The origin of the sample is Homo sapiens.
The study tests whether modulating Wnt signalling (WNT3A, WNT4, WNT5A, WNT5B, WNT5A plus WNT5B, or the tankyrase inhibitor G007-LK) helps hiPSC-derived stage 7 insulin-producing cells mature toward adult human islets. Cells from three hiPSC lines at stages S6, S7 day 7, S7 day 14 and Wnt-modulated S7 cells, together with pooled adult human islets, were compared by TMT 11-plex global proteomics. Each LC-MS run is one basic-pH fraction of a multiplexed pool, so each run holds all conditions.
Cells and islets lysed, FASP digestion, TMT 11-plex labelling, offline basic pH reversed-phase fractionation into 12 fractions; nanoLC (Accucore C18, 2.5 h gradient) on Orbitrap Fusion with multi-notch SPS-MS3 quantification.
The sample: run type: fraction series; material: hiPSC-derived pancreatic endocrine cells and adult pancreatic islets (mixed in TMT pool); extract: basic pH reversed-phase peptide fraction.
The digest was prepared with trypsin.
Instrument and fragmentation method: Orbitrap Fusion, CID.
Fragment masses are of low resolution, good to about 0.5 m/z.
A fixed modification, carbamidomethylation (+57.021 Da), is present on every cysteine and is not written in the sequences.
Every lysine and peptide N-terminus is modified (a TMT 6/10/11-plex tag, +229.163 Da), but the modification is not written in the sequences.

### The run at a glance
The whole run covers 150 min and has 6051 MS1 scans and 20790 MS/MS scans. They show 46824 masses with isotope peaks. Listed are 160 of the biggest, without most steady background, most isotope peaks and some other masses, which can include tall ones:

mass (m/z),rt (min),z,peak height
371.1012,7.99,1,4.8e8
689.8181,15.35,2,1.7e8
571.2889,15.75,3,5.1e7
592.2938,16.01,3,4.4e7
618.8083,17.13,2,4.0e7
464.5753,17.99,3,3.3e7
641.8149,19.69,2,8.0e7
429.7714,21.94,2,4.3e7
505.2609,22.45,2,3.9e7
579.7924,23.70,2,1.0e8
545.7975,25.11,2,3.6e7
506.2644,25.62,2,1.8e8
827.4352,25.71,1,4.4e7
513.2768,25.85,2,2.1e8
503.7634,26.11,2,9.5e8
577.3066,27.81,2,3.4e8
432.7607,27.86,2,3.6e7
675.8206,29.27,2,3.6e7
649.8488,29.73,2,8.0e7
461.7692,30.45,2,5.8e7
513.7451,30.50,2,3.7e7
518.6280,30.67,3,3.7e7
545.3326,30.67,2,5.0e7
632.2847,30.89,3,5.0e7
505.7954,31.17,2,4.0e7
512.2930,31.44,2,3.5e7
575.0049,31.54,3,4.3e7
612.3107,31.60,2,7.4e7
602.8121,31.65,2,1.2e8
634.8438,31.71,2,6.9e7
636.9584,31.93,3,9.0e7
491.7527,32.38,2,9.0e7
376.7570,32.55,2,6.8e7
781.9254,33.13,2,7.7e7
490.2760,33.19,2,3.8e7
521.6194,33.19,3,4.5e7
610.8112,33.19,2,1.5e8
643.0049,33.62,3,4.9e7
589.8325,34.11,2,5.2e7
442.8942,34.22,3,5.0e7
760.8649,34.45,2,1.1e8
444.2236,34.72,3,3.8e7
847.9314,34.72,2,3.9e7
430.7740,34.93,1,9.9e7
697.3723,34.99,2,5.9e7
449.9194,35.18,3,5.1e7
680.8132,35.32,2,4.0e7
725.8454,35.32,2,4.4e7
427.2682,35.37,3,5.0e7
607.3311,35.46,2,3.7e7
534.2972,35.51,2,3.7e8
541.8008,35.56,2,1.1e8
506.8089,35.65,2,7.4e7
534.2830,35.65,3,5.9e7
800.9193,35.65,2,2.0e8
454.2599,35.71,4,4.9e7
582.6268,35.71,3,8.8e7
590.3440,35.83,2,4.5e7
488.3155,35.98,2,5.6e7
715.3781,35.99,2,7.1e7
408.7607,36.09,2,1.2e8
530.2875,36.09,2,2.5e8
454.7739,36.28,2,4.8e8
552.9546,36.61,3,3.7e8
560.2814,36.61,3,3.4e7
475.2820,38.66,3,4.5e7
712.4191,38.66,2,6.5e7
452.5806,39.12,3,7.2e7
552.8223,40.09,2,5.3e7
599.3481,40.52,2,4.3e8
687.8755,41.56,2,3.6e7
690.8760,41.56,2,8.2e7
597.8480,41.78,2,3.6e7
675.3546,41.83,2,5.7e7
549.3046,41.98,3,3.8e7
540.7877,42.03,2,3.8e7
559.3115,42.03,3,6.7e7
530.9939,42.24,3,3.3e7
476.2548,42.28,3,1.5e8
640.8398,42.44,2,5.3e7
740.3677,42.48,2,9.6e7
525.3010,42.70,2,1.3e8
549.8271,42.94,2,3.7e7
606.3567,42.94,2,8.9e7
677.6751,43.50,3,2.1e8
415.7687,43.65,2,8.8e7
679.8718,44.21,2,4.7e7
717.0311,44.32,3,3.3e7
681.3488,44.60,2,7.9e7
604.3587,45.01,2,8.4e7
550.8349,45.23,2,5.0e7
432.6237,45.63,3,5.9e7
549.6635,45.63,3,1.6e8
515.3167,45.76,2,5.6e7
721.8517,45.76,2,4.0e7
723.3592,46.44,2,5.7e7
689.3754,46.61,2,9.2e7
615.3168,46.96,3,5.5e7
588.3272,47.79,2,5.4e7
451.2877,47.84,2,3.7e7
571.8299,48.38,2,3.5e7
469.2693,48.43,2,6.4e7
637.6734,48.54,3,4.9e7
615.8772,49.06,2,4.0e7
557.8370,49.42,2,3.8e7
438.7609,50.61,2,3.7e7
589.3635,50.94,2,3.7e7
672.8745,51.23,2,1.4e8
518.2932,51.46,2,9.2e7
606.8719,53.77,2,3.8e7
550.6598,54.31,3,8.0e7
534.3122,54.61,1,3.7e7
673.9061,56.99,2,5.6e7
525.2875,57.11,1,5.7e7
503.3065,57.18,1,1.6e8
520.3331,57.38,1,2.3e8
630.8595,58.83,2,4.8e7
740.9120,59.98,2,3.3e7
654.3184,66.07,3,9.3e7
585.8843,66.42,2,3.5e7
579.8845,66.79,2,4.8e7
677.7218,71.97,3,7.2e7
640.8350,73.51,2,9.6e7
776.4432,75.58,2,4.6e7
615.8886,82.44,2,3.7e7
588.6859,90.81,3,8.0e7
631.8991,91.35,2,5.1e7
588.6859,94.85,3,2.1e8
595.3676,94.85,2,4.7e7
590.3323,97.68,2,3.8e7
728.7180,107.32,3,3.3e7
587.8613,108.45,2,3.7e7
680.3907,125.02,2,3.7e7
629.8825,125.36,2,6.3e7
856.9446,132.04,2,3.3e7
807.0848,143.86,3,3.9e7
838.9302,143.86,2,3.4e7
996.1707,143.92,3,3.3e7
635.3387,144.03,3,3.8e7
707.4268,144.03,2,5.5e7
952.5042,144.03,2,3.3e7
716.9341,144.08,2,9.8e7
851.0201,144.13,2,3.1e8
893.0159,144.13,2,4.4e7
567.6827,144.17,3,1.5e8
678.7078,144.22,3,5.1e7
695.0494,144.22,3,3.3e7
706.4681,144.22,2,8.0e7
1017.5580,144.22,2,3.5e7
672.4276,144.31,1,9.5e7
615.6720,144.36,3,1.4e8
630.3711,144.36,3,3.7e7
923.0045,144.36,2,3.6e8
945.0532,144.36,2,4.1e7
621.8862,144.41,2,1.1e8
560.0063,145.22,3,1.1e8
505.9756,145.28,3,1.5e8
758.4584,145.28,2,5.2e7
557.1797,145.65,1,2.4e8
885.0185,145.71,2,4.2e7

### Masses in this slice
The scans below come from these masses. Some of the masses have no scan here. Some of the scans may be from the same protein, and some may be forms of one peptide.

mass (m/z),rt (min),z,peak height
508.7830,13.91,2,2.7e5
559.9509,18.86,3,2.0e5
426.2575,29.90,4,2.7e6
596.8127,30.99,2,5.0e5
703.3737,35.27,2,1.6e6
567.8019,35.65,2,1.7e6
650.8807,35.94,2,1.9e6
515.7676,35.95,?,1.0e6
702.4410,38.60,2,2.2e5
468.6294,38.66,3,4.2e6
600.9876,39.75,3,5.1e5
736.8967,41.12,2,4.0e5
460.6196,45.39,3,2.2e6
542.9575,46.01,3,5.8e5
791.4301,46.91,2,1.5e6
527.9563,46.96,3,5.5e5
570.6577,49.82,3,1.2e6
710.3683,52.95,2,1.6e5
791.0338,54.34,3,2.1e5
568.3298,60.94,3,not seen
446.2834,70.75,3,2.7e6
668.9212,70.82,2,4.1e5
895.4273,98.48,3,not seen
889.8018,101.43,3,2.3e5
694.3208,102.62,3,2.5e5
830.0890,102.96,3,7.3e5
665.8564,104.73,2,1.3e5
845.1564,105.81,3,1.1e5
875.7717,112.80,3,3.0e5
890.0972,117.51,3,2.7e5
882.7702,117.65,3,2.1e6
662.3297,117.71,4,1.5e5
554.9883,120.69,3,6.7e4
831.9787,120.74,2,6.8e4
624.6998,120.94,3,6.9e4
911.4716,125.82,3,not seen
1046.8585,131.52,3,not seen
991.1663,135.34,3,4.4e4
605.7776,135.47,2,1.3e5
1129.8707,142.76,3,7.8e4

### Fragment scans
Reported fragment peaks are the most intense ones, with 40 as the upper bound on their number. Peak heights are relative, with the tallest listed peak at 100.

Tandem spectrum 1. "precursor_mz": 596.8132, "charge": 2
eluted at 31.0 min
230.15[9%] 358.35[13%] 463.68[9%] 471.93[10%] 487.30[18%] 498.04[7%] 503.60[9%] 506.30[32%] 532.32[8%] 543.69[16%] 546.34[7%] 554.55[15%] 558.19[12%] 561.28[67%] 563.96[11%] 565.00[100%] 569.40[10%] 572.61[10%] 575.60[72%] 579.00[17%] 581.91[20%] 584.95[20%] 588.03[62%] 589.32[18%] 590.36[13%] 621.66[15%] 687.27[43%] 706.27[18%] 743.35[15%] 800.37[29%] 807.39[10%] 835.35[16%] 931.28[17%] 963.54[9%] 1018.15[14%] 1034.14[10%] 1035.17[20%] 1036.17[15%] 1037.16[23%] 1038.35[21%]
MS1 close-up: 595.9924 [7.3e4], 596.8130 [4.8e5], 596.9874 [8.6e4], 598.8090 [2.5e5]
Sequence: QEAELMSR
Estimated confidence: 0.99
Alternatives: none close
Peak annotations: y4 (506.30), y6 +AE (706.27), y7 +E (835.35), b1 +Q (358.35), b2 +E (487.30), b3 +A (558.19), b4 +E (687.27), b5 +L (800.37), b6 +M (931.28), precursor-H2O++ (588.03)

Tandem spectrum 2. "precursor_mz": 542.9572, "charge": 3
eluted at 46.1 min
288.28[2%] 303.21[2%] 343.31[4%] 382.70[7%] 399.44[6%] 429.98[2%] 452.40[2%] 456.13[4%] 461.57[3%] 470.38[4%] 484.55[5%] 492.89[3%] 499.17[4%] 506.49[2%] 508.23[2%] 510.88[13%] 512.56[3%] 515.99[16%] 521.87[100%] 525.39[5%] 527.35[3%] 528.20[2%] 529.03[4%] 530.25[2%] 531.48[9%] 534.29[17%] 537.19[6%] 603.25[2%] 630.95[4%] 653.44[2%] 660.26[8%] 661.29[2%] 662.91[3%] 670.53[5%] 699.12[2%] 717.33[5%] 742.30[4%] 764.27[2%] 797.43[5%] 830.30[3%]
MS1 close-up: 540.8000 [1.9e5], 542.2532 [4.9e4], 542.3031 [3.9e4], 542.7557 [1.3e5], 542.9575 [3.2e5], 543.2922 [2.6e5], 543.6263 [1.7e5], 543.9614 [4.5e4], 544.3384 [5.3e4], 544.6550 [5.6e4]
Sequence: ILM[Oxidation]NLHNNEAGR
Estimated confidence: 0.99
Alternatives: none close
Peak annotations: y3 +AGR (303.21), y6 +NNE (660.26), y7 +H (797.43), b1 +I (343.31), b4 +LM[Oxidation]N (717.33), b5 +L (830.30), b9++ (662.91), y6 M+1 (661.29)

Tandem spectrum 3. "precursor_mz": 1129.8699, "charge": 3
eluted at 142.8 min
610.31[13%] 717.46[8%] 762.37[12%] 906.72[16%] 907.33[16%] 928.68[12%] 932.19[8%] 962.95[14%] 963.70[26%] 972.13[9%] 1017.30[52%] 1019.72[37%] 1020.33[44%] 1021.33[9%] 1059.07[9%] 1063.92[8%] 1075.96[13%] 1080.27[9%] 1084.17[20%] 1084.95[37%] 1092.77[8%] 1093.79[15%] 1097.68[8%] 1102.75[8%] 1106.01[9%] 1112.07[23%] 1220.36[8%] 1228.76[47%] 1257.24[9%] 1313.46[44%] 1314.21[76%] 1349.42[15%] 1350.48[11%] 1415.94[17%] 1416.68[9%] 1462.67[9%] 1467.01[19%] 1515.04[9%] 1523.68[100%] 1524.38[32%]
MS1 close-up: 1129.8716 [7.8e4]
Sequence: SEDEEDAAKDTYIIECQGIGM[Oxidation]TNPNL
Estimated confidence: 0.90
Alternatives: none close
Peak annotations: y7 (762.37), y13 (1462.67), b9++ (717.46), b12++ +DTY (907.33), b13++ +I (963.70), b14++ +I (1020.33), b15++ +E (1084.95), b17++ +CQ (1228.76), b18++ +G (1257.24), b19++ +I (1313.46), b21++ +GM[Oxidation] (1415.94), b23++ +TN (1523.68), b9-NH3 (1416.68), y12 or y22++ (1349.42)

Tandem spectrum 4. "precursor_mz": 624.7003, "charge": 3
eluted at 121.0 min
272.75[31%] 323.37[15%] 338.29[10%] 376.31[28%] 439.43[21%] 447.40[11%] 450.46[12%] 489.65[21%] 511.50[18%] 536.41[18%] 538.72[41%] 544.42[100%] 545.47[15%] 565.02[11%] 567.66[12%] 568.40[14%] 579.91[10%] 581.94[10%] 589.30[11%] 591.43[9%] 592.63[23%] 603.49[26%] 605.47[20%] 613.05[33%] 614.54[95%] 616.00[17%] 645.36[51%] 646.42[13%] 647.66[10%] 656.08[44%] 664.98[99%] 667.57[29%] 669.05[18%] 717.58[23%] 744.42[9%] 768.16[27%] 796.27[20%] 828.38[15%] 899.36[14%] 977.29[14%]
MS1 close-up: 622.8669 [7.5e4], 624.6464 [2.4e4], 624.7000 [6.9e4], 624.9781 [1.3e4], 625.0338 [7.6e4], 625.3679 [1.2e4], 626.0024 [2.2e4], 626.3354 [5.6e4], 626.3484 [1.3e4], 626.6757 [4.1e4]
Sequence: DGVLTLANN[Deamidated]VTPAK
Estimated confidence: 0.55
Alternatives: DGVLTLAN[Deamidated]NVTPAK (confidence 0.40)
Peak annotations under the best match: y1 +K (376.31), y2 +A (447.40), y3 +P (544.42), y3++ (272.75), y4 +T (645.36), y4++ (323.37), y5 +V (744.42), b6 (828.38), b7++ +A (450.46), b9++ +NN[Deamidated] (565.02), b11++ +VT (664.98), b10-H2O++ (605.47), b11-H2O++ (656.08), b10++ or b4 (614.54), y3 M+1 (545.47), y4 M+1 (646.42)

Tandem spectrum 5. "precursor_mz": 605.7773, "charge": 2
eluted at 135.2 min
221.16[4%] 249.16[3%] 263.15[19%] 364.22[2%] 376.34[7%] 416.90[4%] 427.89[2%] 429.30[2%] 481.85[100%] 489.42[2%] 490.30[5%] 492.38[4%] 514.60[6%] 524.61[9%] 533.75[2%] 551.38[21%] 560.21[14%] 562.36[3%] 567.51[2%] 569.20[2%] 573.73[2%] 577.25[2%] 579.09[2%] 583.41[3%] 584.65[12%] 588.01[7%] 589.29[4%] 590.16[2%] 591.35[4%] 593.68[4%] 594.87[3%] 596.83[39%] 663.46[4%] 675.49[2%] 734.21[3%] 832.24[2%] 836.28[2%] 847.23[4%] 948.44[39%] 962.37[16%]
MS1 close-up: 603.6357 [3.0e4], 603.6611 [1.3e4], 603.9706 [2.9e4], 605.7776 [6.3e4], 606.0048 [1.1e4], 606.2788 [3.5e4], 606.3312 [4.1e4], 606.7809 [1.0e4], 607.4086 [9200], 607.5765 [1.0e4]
Sequence: FM[Oxidation]YCTPF
Estimated confidence: 0.85
Alternatives: none close
Peak annotations: y2 +PF (263.15), y3 +T (364.22), b4 (847.23), b5 +T (948.44), b2 or y4 (524.61), precursor-H2O++ (596.83)

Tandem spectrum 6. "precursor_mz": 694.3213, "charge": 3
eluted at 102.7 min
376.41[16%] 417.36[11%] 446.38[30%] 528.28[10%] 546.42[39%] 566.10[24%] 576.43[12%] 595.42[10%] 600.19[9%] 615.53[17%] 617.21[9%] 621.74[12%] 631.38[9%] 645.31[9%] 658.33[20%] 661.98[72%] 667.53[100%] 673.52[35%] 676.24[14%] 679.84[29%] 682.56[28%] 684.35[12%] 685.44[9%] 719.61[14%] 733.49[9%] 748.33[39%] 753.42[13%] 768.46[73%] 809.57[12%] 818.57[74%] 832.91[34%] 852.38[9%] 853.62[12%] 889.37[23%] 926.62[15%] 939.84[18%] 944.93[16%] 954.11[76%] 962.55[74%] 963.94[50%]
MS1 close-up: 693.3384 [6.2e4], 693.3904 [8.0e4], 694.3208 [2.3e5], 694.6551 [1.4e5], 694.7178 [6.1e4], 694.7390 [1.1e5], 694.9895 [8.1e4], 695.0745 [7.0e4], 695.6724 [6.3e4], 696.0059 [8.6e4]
Sequence: unidentified

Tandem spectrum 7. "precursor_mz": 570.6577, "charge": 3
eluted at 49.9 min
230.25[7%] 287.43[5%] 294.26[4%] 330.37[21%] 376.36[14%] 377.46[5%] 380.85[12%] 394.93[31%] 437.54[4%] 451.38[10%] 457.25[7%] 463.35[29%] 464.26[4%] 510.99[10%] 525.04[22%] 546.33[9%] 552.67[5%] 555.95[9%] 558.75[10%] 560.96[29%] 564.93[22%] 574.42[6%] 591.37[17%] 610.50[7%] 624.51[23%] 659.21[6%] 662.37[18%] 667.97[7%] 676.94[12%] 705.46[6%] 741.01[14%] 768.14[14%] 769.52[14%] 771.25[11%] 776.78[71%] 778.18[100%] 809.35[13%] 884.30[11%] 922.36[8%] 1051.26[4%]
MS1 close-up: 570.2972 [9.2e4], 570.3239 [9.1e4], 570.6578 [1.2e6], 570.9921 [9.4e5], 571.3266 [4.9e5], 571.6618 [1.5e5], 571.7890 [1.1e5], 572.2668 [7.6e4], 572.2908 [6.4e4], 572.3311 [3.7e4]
Sequence: ASRDEIFAQSK
Estimated confidence: 0.99
Alternatives: none close
Peak annotations: y1 +K (376.36), y2 +S (463.35), y3 +Q (591.37), y4 +A (662.37), y5 +F (809.35), y10++ (705.46), b4++ (330.37), b5++ +E (394.93), b6++ +I (451.38), b7++ +F (525.04), b9++ +AQ (624.51), b10++ +S (667.97), y3-NH3 (574.42), precursor-H2O+++ (564.93), y2 M+1 (464.26)

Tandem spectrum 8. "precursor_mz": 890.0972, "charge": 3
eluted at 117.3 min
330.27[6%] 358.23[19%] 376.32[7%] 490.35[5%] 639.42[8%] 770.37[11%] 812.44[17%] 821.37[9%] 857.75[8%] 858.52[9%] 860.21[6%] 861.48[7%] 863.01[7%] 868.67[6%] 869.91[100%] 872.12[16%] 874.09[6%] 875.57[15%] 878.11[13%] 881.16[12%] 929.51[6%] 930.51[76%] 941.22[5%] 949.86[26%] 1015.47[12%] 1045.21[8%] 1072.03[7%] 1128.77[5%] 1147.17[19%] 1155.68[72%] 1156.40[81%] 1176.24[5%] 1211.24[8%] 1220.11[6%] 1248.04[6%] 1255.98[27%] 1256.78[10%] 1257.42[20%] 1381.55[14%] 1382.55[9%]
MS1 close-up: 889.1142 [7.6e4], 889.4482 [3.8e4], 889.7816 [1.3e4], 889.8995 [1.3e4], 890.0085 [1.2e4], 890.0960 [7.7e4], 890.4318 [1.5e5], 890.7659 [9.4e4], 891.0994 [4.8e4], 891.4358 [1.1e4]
Sequence: no peptide assigned

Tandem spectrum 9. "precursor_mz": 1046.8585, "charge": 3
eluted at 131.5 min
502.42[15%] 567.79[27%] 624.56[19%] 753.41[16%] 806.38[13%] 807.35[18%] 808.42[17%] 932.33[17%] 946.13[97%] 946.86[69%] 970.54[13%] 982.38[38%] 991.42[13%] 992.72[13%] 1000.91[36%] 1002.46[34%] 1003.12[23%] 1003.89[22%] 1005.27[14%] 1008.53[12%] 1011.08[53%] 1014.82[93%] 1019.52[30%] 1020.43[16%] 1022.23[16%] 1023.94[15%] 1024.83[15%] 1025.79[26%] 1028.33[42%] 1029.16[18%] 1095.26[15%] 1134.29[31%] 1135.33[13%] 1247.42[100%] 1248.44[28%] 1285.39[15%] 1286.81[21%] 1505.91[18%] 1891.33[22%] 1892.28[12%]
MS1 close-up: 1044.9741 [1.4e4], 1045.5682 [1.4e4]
Sequence: DSGSDTASAIIPSTTPSVDSDDESVVK
Estimated confidence: 0.60
Alternatives: none close
Peak annotations: y12++ (753.41), y16++ (946.13), y17++ +I (1003.12), y19++ +AI (1095.26), b10 (1134.29), b10++ (567.79), b11 +I (1247.42), b8-H2O (932.33), b10 M+1 (1135.33), b11 M+1 (1248.44)

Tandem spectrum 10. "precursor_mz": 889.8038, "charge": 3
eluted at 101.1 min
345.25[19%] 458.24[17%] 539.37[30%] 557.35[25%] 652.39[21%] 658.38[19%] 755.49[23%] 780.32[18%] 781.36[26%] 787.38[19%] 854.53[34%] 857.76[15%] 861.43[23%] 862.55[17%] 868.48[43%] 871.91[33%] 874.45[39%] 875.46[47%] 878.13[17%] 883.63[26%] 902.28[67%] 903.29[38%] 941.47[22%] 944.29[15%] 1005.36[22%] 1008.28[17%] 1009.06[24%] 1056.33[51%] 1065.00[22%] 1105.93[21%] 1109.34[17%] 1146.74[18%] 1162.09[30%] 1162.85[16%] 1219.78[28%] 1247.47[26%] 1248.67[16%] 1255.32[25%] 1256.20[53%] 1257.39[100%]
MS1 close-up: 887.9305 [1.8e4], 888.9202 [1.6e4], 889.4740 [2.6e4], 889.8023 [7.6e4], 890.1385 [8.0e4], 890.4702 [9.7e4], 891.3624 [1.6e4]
Sequence: DLVTEDTGVRNEAQEEIYK
Estimated confidence: 0.99
Alternatives: none close
Peak annotations: y2 +YK (539.37), y3 +I (652.39), y4 +E (781.36), y7 +AQE (1109.34), y13++ (883.63), y14++ +D (941.47), y15++ +E (1005.36), y16++ +T (1056.33), y17++ +V (1105.93), y18++ +L (1162.09), b1 +D (345.25), b2 +L (458.24), b3 +V (557.35), b5 +TE (787.38), b6 +D (902.28), b12++ (780.32), b15++ +AQE (944.29), b16++ +E (1008.28), b17++ +I (1065.00), b18++ +Y (1146.74), b4 or b10++ (658.38), y13-H2O++ or a6 (874.45), b6 M+1 (903.29)

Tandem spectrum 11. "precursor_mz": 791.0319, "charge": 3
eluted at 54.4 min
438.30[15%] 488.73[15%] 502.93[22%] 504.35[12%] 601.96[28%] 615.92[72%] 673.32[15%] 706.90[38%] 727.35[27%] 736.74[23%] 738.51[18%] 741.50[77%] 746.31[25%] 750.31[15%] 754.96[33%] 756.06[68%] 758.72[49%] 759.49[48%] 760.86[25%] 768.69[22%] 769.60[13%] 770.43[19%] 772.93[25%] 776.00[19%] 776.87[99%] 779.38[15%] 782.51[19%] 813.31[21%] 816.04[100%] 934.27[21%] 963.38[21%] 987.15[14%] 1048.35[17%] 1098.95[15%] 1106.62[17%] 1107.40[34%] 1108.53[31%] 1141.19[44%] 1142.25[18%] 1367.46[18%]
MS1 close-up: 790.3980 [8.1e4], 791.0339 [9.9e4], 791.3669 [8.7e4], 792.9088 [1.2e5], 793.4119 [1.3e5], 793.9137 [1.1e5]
Sequence: SELCREPEPTSDTCGFTR
Estimated confidence: 0.90
Alternatives: none close
Peak annotations: y6 (741.50), y12 (1367.46), y16++ (963.38), b5++ (438.30), b6++ +E (502.93), b8++ +PE (615.92), b11++ +PTS (758.72), b12++ +D (816.04), b16++ (1048.35), b17++ +T (1098.95)

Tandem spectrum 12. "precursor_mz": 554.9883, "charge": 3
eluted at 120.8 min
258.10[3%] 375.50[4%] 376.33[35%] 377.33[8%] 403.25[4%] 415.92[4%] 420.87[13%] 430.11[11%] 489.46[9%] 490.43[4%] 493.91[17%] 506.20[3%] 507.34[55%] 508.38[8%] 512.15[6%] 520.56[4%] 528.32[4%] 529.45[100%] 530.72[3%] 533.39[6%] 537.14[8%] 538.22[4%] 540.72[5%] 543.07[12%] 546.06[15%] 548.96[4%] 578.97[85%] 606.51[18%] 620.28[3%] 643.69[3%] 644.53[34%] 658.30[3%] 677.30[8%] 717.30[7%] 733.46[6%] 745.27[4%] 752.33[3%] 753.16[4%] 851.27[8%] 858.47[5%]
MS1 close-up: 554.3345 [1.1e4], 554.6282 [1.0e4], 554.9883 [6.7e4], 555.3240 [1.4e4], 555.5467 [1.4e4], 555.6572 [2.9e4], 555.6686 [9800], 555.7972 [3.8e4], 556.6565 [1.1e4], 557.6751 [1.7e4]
Sequence: EEVASLQAVMK
Estimated confidence: 0.99
Alternatives: none close
Peak annotations: y1 +K (376.33), y2 +M (507.34), y3 +V (606.51), y5++ +QA (403.25), b4 (658.30), b6 +SL (858.47), b6++ (430.11), b7++ +Q (493.91), b8++ +A (529.45), b9++ +V (578.97), b10++ +M (644.53), b6-H2O++ (420.87), y1 M+1 (377.33), y2 M+1 (508.38)

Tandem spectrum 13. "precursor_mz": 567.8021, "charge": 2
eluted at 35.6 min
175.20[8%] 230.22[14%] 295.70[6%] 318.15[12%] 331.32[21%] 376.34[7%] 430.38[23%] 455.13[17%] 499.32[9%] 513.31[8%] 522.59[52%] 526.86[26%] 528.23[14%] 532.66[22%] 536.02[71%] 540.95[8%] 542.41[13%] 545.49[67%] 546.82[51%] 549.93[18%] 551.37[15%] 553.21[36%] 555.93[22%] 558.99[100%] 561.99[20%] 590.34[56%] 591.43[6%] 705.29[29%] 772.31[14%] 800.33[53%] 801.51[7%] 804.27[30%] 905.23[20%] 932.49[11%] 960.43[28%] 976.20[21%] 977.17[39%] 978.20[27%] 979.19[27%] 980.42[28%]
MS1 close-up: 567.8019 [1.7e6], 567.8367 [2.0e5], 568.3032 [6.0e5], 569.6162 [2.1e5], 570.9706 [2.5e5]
Sequence: TVCPLCR
Estimated confidence: 0.99
Alternatives: none close
Peak annotations: y1 +R (175.20), y4 +PLC (545.49), y5 +C (705.29), y6 +V (804.27), b1 +T (331.32), b2 +V (430.38), b3 +C (590.34), b5 +PL (800.33), b6 +C (960.43), y2-NH3 (318.15), y4-NH3 (528.23), a6 (932.49), precursor-H2O++ (558.99), b3 M+1 (591.43), b5 M+1 (801.51)

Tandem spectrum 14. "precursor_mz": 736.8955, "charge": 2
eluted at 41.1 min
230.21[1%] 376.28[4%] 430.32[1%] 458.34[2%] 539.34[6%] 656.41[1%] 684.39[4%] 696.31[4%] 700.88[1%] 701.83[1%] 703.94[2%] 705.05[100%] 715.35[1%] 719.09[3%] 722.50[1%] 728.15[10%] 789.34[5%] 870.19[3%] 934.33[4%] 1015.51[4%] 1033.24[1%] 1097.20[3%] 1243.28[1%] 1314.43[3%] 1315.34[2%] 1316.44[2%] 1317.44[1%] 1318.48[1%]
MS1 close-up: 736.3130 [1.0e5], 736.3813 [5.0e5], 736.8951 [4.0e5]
Sequence: SLQM[Oxidation]NDYK
Estimated confidence: 0.98
Alternatives: none close
Peak annotations: y1 +K (376.28), y2 +Y (539.34), b4 (705.05), b6 +ND (934.33), b7 +Y (1097.20)

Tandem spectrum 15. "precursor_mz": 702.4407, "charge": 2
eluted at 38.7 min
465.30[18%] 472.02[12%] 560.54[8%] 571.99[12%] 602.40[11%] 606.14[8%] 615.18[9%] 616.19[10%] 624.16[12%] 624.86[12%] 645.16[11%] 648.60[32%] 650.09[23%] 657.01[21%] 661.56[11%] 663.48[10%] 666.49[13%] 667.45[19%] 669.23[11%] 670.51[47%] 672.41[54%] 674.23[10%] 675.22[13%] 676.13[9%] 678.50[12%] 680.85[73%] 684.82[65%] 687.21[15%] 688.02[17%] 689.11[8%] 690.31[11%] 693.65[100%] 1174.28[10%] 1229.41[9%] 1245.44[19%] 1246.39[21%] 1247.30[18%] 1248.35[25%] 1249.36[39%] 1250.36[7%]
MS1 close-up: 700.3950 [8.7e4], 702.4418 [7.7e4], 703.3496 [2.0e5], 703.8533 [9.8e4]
Sequence: QKLNLSSR
Estimated confidence: 0.90
Alternatives: none close
Peak annotations: b4++ (472.02), b6++ +LS (571.99), y6-NH3 (672.41), precursor-H2O++ (693.65)

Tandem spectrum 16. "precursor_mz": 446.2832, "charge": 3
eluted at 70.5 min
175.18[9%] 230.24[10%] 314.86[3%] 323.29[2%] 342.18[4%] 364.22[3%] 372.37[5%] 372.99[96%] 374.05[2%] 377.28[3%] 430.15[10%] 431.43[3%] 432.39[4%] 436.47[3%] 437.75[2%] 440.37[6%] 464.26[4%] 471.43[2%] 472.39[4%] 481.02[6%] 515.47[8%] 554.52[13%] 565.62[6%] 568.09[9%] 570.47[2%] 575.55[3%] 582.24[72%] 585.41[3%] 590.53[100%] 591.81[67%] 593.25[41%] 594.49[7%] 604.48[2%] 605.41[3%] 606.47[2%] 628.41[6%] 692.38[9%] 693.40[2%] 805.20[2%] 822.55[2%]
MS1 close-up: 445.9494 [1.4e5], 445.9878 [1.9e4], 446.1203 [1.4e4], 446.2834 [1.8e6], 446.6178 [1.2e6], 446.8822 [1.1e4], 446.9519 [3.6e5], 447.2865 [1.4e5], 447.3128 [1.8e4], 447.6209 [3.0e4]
Sequence: FSEVLKR
Estimated confidence: 0.99
Alternatives: none close
Peak annotations: y1 +R (175.18), y3++ +LK (323.29), y4++ +V (372.99), y6++ +SE (481.02), b1 +F (377.28), b2 +S (464.26), b3 +E (593.25), b4 +V (692.38), b6++ +LK (582.24), y2-NH3 (515.47), y3-NH3 (628.41), b4 M+1 (693.40)

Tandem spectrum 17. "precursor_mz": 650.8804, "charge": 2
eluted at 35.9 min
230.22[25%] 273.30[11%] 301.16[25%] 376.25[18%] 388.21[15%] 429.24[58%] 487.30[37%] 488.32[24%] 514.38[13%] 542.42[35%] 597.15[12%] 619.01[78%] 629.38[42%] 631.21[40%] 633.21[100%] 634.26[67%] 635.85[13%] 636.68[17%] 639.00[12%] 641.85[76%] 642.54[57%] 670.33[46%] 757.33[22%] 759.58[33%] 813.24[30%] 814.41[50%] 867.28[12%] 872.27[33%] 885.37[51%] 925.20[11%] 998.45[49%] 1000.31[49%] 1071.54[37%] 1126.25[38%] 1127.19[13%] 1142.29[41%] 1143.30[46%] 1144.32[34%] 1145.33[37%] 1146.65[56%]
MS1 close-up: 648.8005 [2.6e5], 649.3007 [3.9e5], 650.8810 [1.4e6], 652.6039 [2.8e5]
Sequence: AQLQSQLQR
Estimated confidence: 0.99
Alternatives: none close
Peak annotations: y5 (631.21), y6 +Q (759.58), y7 +L (872.27), y8 +Q (1000.31), b1 +A (301.16), b2 +Q (429.24), b3 +L (542.42), b4 +Q (670.33), b5 +S (757.33), b6 +Q (885.37), b7 +L (998.45), b6-H2O (867.28), a3 (514.38), precursor-H2O++ (641.85)

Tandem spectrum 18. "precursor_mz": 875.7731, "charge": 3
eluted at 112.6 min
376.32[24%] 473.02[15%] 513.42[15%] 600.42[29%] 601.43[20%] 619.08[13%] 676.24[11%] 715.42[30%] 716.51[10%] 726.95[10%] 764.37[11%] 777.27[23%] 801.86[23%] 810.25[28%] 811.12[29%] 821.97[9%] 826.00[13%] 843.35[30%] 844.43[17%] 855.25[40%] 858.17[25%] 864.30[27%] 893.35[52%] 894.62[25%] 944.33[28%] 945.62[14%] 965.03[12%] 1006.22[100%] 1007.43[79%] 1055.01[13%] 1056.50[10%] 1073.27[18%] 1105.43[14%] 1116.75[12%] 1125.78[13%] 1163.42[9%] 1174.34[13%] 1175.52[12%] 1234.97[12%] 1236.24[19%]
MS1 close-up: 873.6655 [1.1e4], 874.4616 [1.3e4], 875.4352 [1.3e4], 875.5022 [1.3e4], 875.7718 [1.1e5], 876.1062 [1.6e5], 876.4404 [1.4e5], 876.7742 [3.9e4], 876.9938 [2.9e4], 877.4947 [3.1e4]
Sequence: AWNYELPATNYETQDSHK
Estimated confidence: 0.99
Alternatives: none close
Peak annotations: y1 +K (376.32), y2 +H (513.42), y3 +S (600.42), y4 +D (715.42), y5 +Q (843.35), y6 +T (944.33), y7 +E (1073.27), y12++ (810.25), y17++ (1163.42), b4 (764.37), b5 +E (893.35), b6 +L (1006.22), b8 +PA (1174.34), b11++ +TNY (777.27), b17++ (1125.78), y4 M+1 (716.51), y5 M+1 (844.43)

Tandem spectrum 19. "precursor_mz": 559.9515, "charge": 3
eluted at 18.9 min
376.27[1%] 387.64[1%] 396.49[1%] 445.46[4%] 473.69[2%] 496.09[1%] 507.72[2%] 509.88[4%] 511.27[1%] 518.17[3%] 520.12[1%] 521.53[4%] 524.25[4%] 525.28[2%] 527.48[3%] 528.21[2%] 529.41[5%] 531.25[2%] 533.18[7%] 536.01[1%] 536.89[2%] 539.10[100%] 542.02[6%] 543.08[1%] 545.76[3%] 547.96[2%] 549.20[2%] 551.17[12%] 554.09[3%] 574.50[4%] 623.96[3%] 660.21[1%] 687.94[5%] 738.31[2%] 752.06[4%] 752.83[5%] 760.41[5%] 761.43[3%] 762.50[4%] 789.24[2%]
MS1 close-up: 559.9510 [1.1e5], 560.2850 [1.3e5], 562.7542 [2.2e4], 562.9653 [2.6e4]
Sequence: YQPRDEEVQER
Estimated confidence: 0.90
Alternatives: none close
Peak annotations: b5++ (445.46), b6++ +E (509.88), b7++ +E (574.50), b8++ +V (623.96), b9++ +Q (687.94)

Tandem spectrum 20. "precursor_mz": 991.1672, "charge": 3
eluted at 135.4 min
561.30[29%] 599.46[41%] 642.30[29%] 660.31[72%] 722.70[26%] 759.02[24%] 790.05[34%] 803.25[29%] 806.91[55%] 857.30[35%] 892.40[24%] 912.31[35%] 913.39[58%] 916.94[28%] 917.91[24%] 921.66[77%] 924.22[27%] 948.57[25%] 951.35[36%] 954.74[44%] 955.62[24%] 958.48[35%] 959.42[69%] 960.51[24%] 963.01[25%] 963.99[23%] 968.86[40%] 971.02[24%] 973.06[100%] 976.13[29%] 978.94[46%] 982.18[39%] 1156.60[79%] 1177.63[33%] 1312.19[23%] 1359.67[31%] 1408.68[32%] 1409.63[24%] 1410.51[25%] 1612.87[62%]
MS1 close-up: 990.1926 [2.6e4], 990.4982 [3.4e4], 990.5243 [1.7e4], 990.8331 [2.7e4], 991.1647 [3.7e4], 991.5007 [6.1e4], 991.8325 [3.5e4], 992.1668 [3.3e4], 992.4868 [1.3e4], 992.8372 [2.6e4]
Sequence: TETVPPFQETPAGSSCHLNNLLSSR
Estimated confidence: 0.90
Alternatives: none close
Peak annotations: y7 (803.25), y13++ (722.70), y15 +PA (1612.87), y15++ (806.91), y16++ +T (857.30), y21++ (1156.60), b3 +TET (561.30), b4 +V (660.31), b10 (1359.67), b4-H2O (642.30), b22++ or y24-H2O++ (1312.19)

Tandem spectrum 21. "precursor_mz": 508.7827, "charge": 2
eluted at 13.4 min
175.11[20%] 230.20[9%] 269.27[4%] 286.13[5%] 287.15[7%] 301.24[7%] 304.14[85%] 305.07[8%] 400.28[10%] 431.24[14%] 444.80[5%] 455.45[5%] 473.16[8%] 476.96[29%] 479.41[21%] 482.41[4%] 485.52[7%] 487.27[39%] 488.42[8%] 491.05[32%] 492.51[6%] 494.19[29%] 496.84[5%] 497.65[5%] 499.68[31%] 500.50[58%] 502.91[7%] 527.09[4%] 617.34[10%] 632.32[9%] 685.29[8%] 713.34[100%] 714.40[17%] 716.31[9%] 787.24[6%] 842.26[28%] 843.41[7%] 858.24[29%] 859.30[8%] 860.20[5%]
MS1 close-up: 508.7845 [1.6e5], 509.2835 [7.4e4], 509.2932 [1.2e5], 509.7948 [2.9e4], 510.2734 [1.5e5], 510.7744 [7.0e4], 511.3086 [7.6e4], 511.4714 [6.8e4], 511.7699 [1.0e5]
Sequence: AVSPEER
Estimated confidence: 0.95
Alternatives: none close
Peak annotations: y1 +R (175.11), y2 +E (304.14), y5 +SPE (617.34), y6 +V (716.31), b1 +A (301.24), b2 +V (400.28), b3 +S (487.27), b5 +PE (713.34), y2-H2O (286.13), y2-NH3 (287.15), precursor-H2O++ (499.68), b3 M+1 (488.42), b5 M+1 (714.40)

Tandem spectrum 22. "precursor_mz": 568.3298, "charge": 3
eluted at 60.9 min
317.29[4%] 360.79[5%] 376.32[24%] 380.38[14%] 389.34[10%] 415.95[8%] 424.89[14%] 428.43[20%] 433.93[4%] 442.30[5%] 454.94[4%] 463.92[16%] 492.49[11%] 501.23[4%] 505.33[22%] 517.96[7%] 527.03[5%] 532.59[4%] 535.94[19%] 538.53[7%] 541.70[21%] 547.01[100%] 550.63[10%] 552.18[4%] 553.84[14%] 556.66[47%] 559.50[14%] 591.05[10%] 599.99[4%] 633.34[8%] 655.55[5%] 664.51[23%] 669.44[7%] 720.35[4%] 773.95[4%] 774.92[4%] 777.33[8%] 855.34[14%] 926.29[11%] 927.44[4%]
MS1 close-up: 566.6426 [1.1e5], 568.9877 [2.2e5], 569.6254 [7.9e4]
Sequence: VLVQN[Deamidated]AAGSQEK
Estimated confidence: 0.95
Alternatives: none close
Peak annotations: y1 +K (376.32), y2 +E (505.33), y3 +Q (633.34), y3++ (317.29), y4 +S (720.35), y4++ (360.79), y5 +G (777.33), y5++ (389.34), y6++ +A (424.89), y8++ +N[Deamidated]A (517.96), b2 +VL (442.30), b4 +VQ (669.44), b6 +N[Deamidated]A (855.34), b6++ (428.43), b7++ +A (463.92), b8++ +G (492.49), b9++ +S (535.94), b10++ +Q (599.99), b11++ +E (664.51), y6-H2O++ (415.95), b7-H2O++ (454.94), b10-H2O++ (591.05), b11-H2O++ (655.55)

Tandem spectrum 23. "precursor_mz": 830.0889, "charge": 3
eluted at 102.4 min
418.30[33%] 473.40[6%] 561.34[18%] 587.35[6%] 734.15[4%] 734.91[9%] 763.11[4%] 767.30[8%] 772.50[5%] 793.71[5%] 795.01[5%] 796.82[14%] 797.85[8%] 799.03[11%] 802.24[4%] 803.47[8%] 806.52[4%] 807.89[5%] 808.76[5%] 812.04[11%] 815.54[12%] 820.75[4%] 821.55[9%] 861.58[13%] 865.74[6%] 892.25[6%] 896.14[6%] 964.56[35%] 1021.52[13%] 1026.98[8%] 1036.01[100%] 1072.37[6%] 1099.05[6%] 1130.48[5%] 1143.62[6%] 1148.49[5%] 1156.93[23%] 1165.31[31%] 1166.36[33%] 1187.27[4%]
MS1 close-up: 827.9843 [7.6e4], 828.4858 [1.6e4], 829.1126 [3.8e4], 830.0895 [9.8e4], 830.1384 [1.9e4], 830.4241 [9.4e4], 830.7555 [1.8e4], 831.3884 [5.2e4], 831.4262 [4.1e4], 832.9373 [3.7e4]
Sequence: SEDTTEETLKESFDGSVR
Estimated confidence: 0.90
Alternatives: none close
Peak annotations: y4 (418.30), y7 +SFD (767.30), y12++ (799.03), y15++ +TTE (964.56), b3 +SED (561.34), b7 (1021.52), b10++ +TLK (796.82), b11++ +E (861.58), b14++ +SFD (1036.01), b12-H2O++ (896.14), b14-H2O++ (1026.98), b16-H2O++ (1099.05)

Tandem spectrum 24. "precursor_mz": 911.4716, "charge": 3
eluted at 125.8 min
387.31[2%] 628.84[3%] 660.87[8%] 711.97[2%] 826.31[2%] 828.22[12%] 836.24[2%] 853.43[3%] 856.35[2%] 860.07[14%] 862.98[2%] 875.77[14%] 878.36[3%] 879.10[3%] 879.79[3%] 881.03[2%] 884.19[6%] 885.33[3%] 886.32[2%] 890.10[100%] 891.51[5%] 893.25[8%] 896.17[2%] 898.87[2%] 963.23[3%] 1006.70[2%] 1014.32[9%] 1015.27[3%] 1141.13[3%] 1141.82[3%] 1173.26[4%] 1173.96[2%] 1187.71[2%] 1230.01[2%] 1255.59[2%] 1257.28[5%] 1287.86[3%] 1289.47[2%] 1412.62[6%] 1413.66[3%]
Sequence: EGMLM[Oxidation]GVKPGEDASGPAEDLVR
Estimated confidence: 0.50
Alternatives: EGM[Oxidation]LMGVKPGEDASGPAEDLVR (confidence 0.40)
Peak annotations under the best match: y3 +LVR (387.31), y8 (856.35), y10 +AS (1014.32), y14 (1412.62), b8++ (660.87), b12++ (860.07), y10 M+1 (1015.27), y14 M+1 (1413.66)

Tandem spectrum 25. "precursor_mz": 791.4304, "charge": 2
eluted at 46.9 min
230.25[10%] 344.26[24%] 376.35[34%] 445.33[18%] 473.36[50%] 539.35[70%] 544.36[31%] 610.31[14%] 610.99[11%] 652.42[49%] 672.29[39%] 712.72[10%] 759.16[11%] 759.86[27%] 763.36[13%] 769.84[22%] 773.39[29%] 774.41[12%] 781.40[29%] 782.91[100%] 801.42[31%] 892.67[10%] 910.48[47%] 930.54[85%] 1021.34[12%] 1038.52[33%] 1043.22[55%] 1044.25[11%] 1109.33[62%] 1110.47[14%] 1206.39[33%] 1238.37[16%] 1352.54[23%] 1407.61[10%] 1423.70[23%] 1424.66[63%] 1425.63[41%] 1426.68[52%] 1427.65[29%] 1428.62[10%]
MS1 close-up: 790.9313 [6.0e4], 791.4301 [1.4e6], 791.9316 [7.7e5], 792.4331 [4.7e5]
Relative to scan 10, the neutral mass is about 1085.54 Da lighter. Recurring here: scan 10's y2, y3, y4 and y7.
Sequence: NEAQEEIYK
Estimated confidence: 0.99
Alternatives: none close
Peak annotations: y1 +K (376.35), y2 +Y (539.35), y3 +I (652.42), y4 +E (781.40), y5 +E (910.48), y6 +Q (1038.52), y7 +A (1109.33), y8 +E (1238.37), b1 +N (344.26), b2 +E (473.36), b3 +A (544.36), b4 +Q (672.29), b5 +E (801.42), b6 +E (930.54), b8 +IY (1206.39), y4-H2O (763.36), y8-H2O++ (610.99), a2 (445.33), a5 (773.39), precursor-H2O++ (782.91), y7 M+1 (1110.47)

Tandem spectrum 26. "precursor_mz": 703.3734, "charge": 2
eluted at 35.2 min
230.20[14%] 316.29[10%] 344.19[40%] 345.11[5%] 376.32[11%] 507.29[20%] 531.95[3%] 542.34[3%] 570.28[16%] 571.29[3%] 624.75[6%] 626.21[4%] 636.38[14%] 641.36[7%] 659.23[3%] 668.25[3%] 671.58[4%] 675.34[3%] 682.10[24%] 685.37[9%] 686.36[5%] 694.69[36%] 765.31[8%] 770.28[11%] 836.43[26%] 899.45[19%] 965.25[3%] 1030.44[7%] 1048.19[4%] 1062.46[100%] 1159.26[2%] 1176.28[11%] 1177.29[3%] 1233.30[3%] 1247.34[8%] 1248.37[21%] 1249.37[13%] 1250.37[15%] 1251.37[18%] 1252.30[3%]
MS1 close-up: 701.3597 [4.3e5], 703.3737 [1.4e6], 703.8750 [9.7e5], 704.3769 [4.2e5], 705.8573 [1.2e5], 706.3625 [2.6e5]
Sequence: NPEAEEMK
Estimated confidence: 0.99
Alternatives: none close
Peak annotations: y1 +K (376.32), y2 +M (507.29), y3 +E (636.38), y4 +E (765.31), y5 +A (836.43), y7 +PE (1062.46), y7++ (531.95), b1 +N (344.19), b3 +PE (570.28), b4 +A (641.36), b5 +E (770.28), b6 +E (899.45), b7 +M (1030.44), a1 (316.29), a3 (542.34), precursor-H2O++ (694.69), b3 M+1 (571.29)

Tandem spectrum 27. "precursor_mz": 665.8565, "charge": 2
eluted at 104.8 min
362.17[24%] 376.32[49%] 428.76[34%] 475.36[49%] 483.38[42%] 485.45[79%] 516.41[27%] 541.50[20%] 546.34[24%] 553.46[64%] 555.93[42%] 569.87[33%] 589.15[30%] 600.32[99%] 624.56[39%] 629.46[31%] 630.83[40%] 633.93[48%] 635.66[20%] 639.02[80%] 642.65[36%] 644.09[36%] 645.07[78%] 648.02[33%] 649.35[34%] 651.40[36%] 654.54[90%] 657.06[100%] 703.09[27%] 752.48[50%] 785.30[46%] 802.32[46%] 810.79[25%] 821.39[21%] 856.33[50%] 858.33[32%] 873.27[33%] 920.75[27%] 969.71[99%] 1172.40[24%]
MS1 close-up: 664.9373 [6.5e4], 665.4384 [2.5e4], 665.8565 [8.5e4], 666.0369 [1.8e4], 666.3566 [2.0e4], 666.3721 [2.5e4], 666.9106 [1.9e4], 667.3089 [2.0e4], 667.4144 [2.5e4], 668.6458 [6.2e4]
Sequence: LEQGQAIDDL
Estimated confidence: 0.98
Alternatives: none close
Peak annotations: y3 +DDL (362.17), y4 +I (475.36), y5 +A (546.34), b3 +LEQ (600.32), b5 +GQ (785.30), b6 +A (856.33), precursor-H2O++ (657.06)

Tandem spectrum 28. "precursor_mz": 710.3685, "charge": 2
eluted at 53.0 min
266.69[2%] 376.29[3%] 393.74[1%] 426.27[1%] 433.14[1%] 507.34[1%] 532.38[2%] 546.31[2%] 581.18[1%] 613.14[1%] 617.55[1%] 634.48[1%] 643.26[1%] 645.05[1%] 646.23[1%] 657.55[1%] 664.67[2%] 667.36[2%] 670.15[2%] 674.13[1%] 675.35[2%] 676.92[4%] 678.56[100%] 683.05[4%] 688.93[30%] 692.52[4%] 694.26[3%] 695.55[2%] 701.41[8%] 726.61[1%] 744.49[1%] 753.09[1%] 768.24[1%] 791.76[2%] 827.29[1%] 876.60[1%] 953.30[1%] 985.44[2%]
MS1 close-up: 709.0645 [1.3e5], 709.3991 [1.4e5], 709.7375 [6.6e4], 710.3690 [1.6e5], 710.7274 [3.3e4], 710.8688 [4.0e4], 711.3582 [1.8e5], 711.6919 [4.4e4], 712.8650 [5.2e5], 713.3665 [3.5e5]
Sequence: no peptide assigned

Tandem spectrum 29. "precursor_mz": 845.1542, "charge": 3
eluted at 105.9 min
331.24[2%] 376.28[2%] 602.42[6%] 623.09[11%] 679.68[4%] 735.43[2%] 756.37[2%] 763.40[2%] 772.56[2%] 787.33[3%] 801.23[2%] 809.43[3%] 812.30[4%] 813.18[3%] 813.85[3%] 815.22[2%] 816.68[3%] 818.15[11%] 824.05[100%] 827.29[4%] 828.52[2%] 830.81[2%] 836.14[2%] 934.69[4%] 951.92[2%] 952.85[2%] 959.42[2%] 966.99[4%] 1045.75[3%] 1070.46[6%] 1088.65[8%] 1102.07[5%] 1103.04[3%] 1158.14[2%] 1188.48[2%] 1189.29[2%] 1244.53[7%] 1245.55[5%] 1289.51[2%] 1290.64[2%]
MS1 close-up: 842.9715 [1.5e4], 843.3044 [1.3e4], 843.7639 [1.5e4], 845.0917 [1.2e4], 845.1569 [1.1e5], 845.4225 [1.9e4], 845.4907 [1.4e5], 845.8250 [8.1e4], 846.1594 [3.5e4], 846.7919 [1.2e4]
Sequence: TPLSQSM[Oxidation]SVLPTSKPEK
Estimated confidence: 0.99
Alternatives: none close
Peak annotations: y1 +K (376.28), y3 +PE (602.42), y7++ (623.09), y8++ +L (679.68), y16++ (1102.07), b1 +T (331.24)

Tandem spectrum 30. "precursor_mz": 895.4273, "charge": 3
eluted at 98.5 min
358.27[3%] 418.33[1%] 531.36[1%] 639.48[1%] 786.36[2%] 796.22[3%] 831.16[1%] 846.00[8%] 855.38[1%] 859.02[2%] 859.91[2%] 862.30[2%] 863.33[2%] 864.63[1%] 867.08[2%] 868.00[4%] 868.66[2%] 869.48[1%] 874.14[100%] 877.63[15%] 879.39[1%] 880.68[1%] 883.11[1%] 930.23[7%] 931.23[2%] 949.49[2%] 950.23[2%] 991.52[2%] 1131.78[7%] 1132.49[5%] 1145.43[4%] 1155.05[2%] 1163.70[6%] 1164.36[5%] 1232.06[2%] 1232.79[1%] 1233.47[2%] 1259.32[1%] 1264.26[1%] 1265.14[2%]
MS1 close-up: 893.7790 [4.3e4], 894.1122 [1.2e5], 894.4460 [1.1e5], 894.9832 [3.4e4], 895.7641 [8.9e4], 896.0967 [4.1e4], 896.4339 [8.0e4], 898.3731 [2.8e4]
Sequence: QPAIMP[Oxidation]GQSYGLEDGSCSYK with a sodium ion in place of a proton (+21.982 Da) (unlocalised)
Estimated confidence: 0.30
Alternatives: QPAIM[Oxidation]PGQSYGLEDGSCSYK with a sodium ion in place of a proton (+21.982 Da); the site is not settled (confidence 0.10)
Peak annotations under the best match: y4 (786.36), y6 +GS (930.23), y19++ (1164.36), b14++ (877.63), y6 M+1 (931.23)

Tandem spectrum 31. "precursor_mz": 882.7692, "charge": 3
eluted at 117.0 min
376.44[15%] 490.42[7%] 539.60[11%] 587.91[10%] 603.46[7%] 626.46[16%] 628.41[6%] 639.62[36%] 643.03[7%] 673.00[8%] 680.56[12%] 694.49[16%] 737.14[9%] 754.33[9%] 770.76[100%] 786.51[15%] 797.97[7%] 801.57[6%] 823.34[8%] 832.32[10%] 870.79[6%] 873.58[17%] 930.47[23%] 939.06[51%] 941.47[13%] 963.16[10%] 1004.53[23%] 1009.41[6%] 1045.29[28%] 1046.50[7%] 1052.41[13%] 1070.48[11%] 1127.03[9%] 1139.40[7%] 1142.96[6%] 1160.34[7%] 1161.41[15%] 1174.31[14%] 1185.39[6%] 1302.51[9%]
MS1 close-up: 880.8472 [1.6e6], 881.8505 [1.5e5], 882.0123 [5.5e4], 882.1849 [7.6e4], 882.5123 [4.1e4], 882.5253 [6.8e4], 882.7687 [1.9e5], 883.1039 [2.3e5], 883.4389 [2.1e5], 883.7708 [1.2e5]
Sequence: QPAIMPGQSYGLEDGSCSYK
Estimated confidence: 0.99
Alternatives: none close
Peak annotations: y1 +K (376.44), y2 +Y (539.60), y3 +S (626.46), y4 +C (786.51), y5 +S (873.58), y6 +G (930.47), y8++ +ED (587.91), y10++ +GL (673.00), y11++ +Y (754.33), y12++ +S (797.97), y15++ +PGQ (939.06), y16++ +M (1004.53), b4 (639.62), b5 +M (770.76), b11++ (680.56), b12++ +L (737.14), b13++ +E (801.57), b10-H2O++ (643.03), b19-H2O++ (1127.03)

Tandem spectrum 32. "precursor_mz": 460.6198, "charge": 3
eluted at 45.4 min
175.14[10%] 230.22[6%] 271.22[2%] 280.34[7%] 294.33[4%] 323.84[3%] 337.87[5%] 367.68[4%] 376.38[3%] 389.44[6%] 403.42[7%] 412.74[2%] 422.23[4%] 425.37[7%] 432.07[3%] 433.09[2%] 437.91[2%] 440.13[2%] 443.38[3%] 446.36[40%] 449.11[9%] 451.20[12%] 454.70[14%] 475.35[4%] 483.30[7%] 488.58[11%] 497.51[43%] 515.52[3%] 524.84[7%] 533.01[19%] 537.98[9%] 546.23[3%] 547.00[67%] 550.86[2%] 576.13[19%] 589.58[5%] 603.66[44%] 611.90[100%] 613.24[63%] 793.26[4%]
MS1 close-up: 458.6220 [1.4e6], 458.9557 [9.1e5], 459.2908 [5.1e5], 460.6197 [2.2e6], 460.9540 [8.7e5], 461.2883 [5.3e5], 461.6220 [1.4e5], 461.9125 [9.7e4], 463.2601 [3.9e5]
Sequence: KSMSTVIR
Estimated confidence: 0.99
Alternatives: none close
Peak annotations: y1 +R (175.14), b1++ +K (294.33), b2++ +S (337.87), b3++ +M (403.42), b5++ +ST (497.51), b6++ +V (547.00), b7++ +I (603.66), y2-NH3 (271.22), b6-H2O++ (537.98), b5-H2O++ or y4 (488.58), precursor-H2O+++ (454.70)

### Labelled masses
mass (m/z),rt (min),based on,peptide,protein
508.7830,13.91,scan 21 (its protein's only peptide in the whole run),AVSPEER,AQP8 (rests on one peptide)
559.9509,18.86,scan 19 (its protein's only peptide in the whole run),YQPRDEEVQER,DXO (rests on one peptide)
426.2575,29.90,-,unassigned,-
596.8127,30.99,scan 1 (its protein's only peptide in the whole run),QEAELMSR,MPDZ (rests on one peptide)
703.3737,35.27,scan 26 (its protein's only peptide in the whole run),NPEAEEMK,CUEDC2 (rests on one peptide)
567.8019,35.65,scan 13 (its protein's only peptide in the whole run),TVCPLCR,PEX12 (rests on one peptide)
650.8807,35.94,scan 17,AQLQSQLQR,CROCC
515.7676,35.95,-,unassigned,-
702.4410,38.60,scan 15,QKLNLSSR,MYH10
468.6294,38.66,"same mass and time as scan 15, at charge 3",QKLNLSSR,MYH10
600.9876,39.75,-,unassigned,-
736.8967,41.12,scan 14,SLQM[Oxidation]NDYK,MED23
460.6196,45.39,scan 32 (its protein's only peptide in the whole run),KSMSTVIR,ATP2B4 (or a close relative) (rests on one peptide)
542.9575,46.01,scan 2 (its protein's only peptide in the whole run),ILM[Oxidation]NLHNNEAGR,WNT5A (rests on one peptide)
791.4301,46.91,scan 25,NEAQEEIYK,GNL2
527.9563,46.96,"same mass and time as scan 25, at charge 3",NEAQEEIYK,GNL2
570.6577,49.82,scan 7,ASRDEIFAQSK,MYH10
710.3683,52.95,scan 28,unassigned,-
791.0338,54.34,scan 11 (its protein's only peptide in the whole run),SELCREPEPTSDTCGFTR,PAPPA2 (rests on one peptide)
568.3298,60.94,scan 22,VLVQN[Deamidated]AAGSQEK,TLN1
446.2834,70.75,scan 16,FSEVLKR,CKB
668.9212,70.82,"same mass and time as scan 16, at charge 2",FSEVLKR,CKB
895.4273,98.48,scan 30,"QPAIMP[Oxidation]GQSYGLEDGSCSYK and a sodium ion in place of a proton (+21.982 Da), position not fixed by the fragments (only a guess)","HNRNPL, if the peptide is right"
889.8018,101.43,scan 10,DLVTEDTGVRNEAQEEIYK,GNL2
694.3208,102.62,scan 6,unassigned,-
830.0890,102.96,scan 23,SEDTTEETLKESFDGSVR,NCL
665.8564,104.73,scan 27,LEQGQAIDDL,CKB
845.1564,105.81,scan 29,TPLSQSM[Oxidation]SVLPTSKPEK,RAB11FIP1
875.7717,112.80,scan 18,AWNYELPATNYETQDSHK,PROM1
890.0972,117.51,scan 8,unassigned,-
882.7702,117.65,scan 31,QPAIMPGQSYGLEDGSCSYK,HNRNPL
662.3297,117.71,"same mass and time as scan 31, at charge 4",QPAIMPGQSYGLEDGSCSYK,HNRNPL
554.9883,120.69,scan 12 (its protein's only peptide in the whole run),EEVASLQAVMK,RABEP1 (rests on one peptide)
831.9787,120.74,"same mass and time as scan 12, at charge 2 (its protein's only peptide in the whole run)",EEVASLQAVMK,RABEP1 (rests on one peptide)
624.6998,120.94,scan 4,DGVLTLANN[Deamidated]VTPAK (site uncertain),MAP4
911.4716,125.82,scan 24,EGMLM[Oxidation]GVKPGEDASGPAEDLVR (site uncertain),RAB11FIP1
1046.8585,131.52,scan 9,DSGSDTASAIIPSTTPSVDSDDESVVK (uncertain),"RAB11FIP1, if the peptide is right"
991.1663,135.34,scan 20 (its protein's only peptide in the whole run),TETVPPFQETPAGSSCHLNNLLSSR,SNX19 (rests on one peptide)
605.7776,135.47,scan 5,FM[Oxidation]YCTPF,DOCK7
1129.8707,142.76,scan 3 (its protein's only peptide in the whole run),SEDEEDAAKDTYIIECQGIGM[Oxidation]TNPNL,RTCA (rests on one peptide)

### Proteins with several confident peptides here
- Scans 7 and 15: 2 peptides of Myosin-10 (MYH10, P35580). These scans cover residues 1330-1337 and 1666-1676 of its 1976 residues.
- Scans 10 and 25: 2 peptides of Nucleolar GTP-binding protein 2 (GNL2, Q13823). These scans cover residues 181-199 of its 731 residues.
- Scans 16 and 27: 2 peptides of Creatine kinase B-type (CKB, P12277). These scans cover residues 308-314 and 367-376 of its 381 residues.
- Scans 24 and 29: 2 peptides of Rab11 family-interacting protein 1 (RAB11FIP1, Q6WKZ4). These scans cover residues 229-245 and 464-485 of its 1283 residues. Scan 9 may belong here too.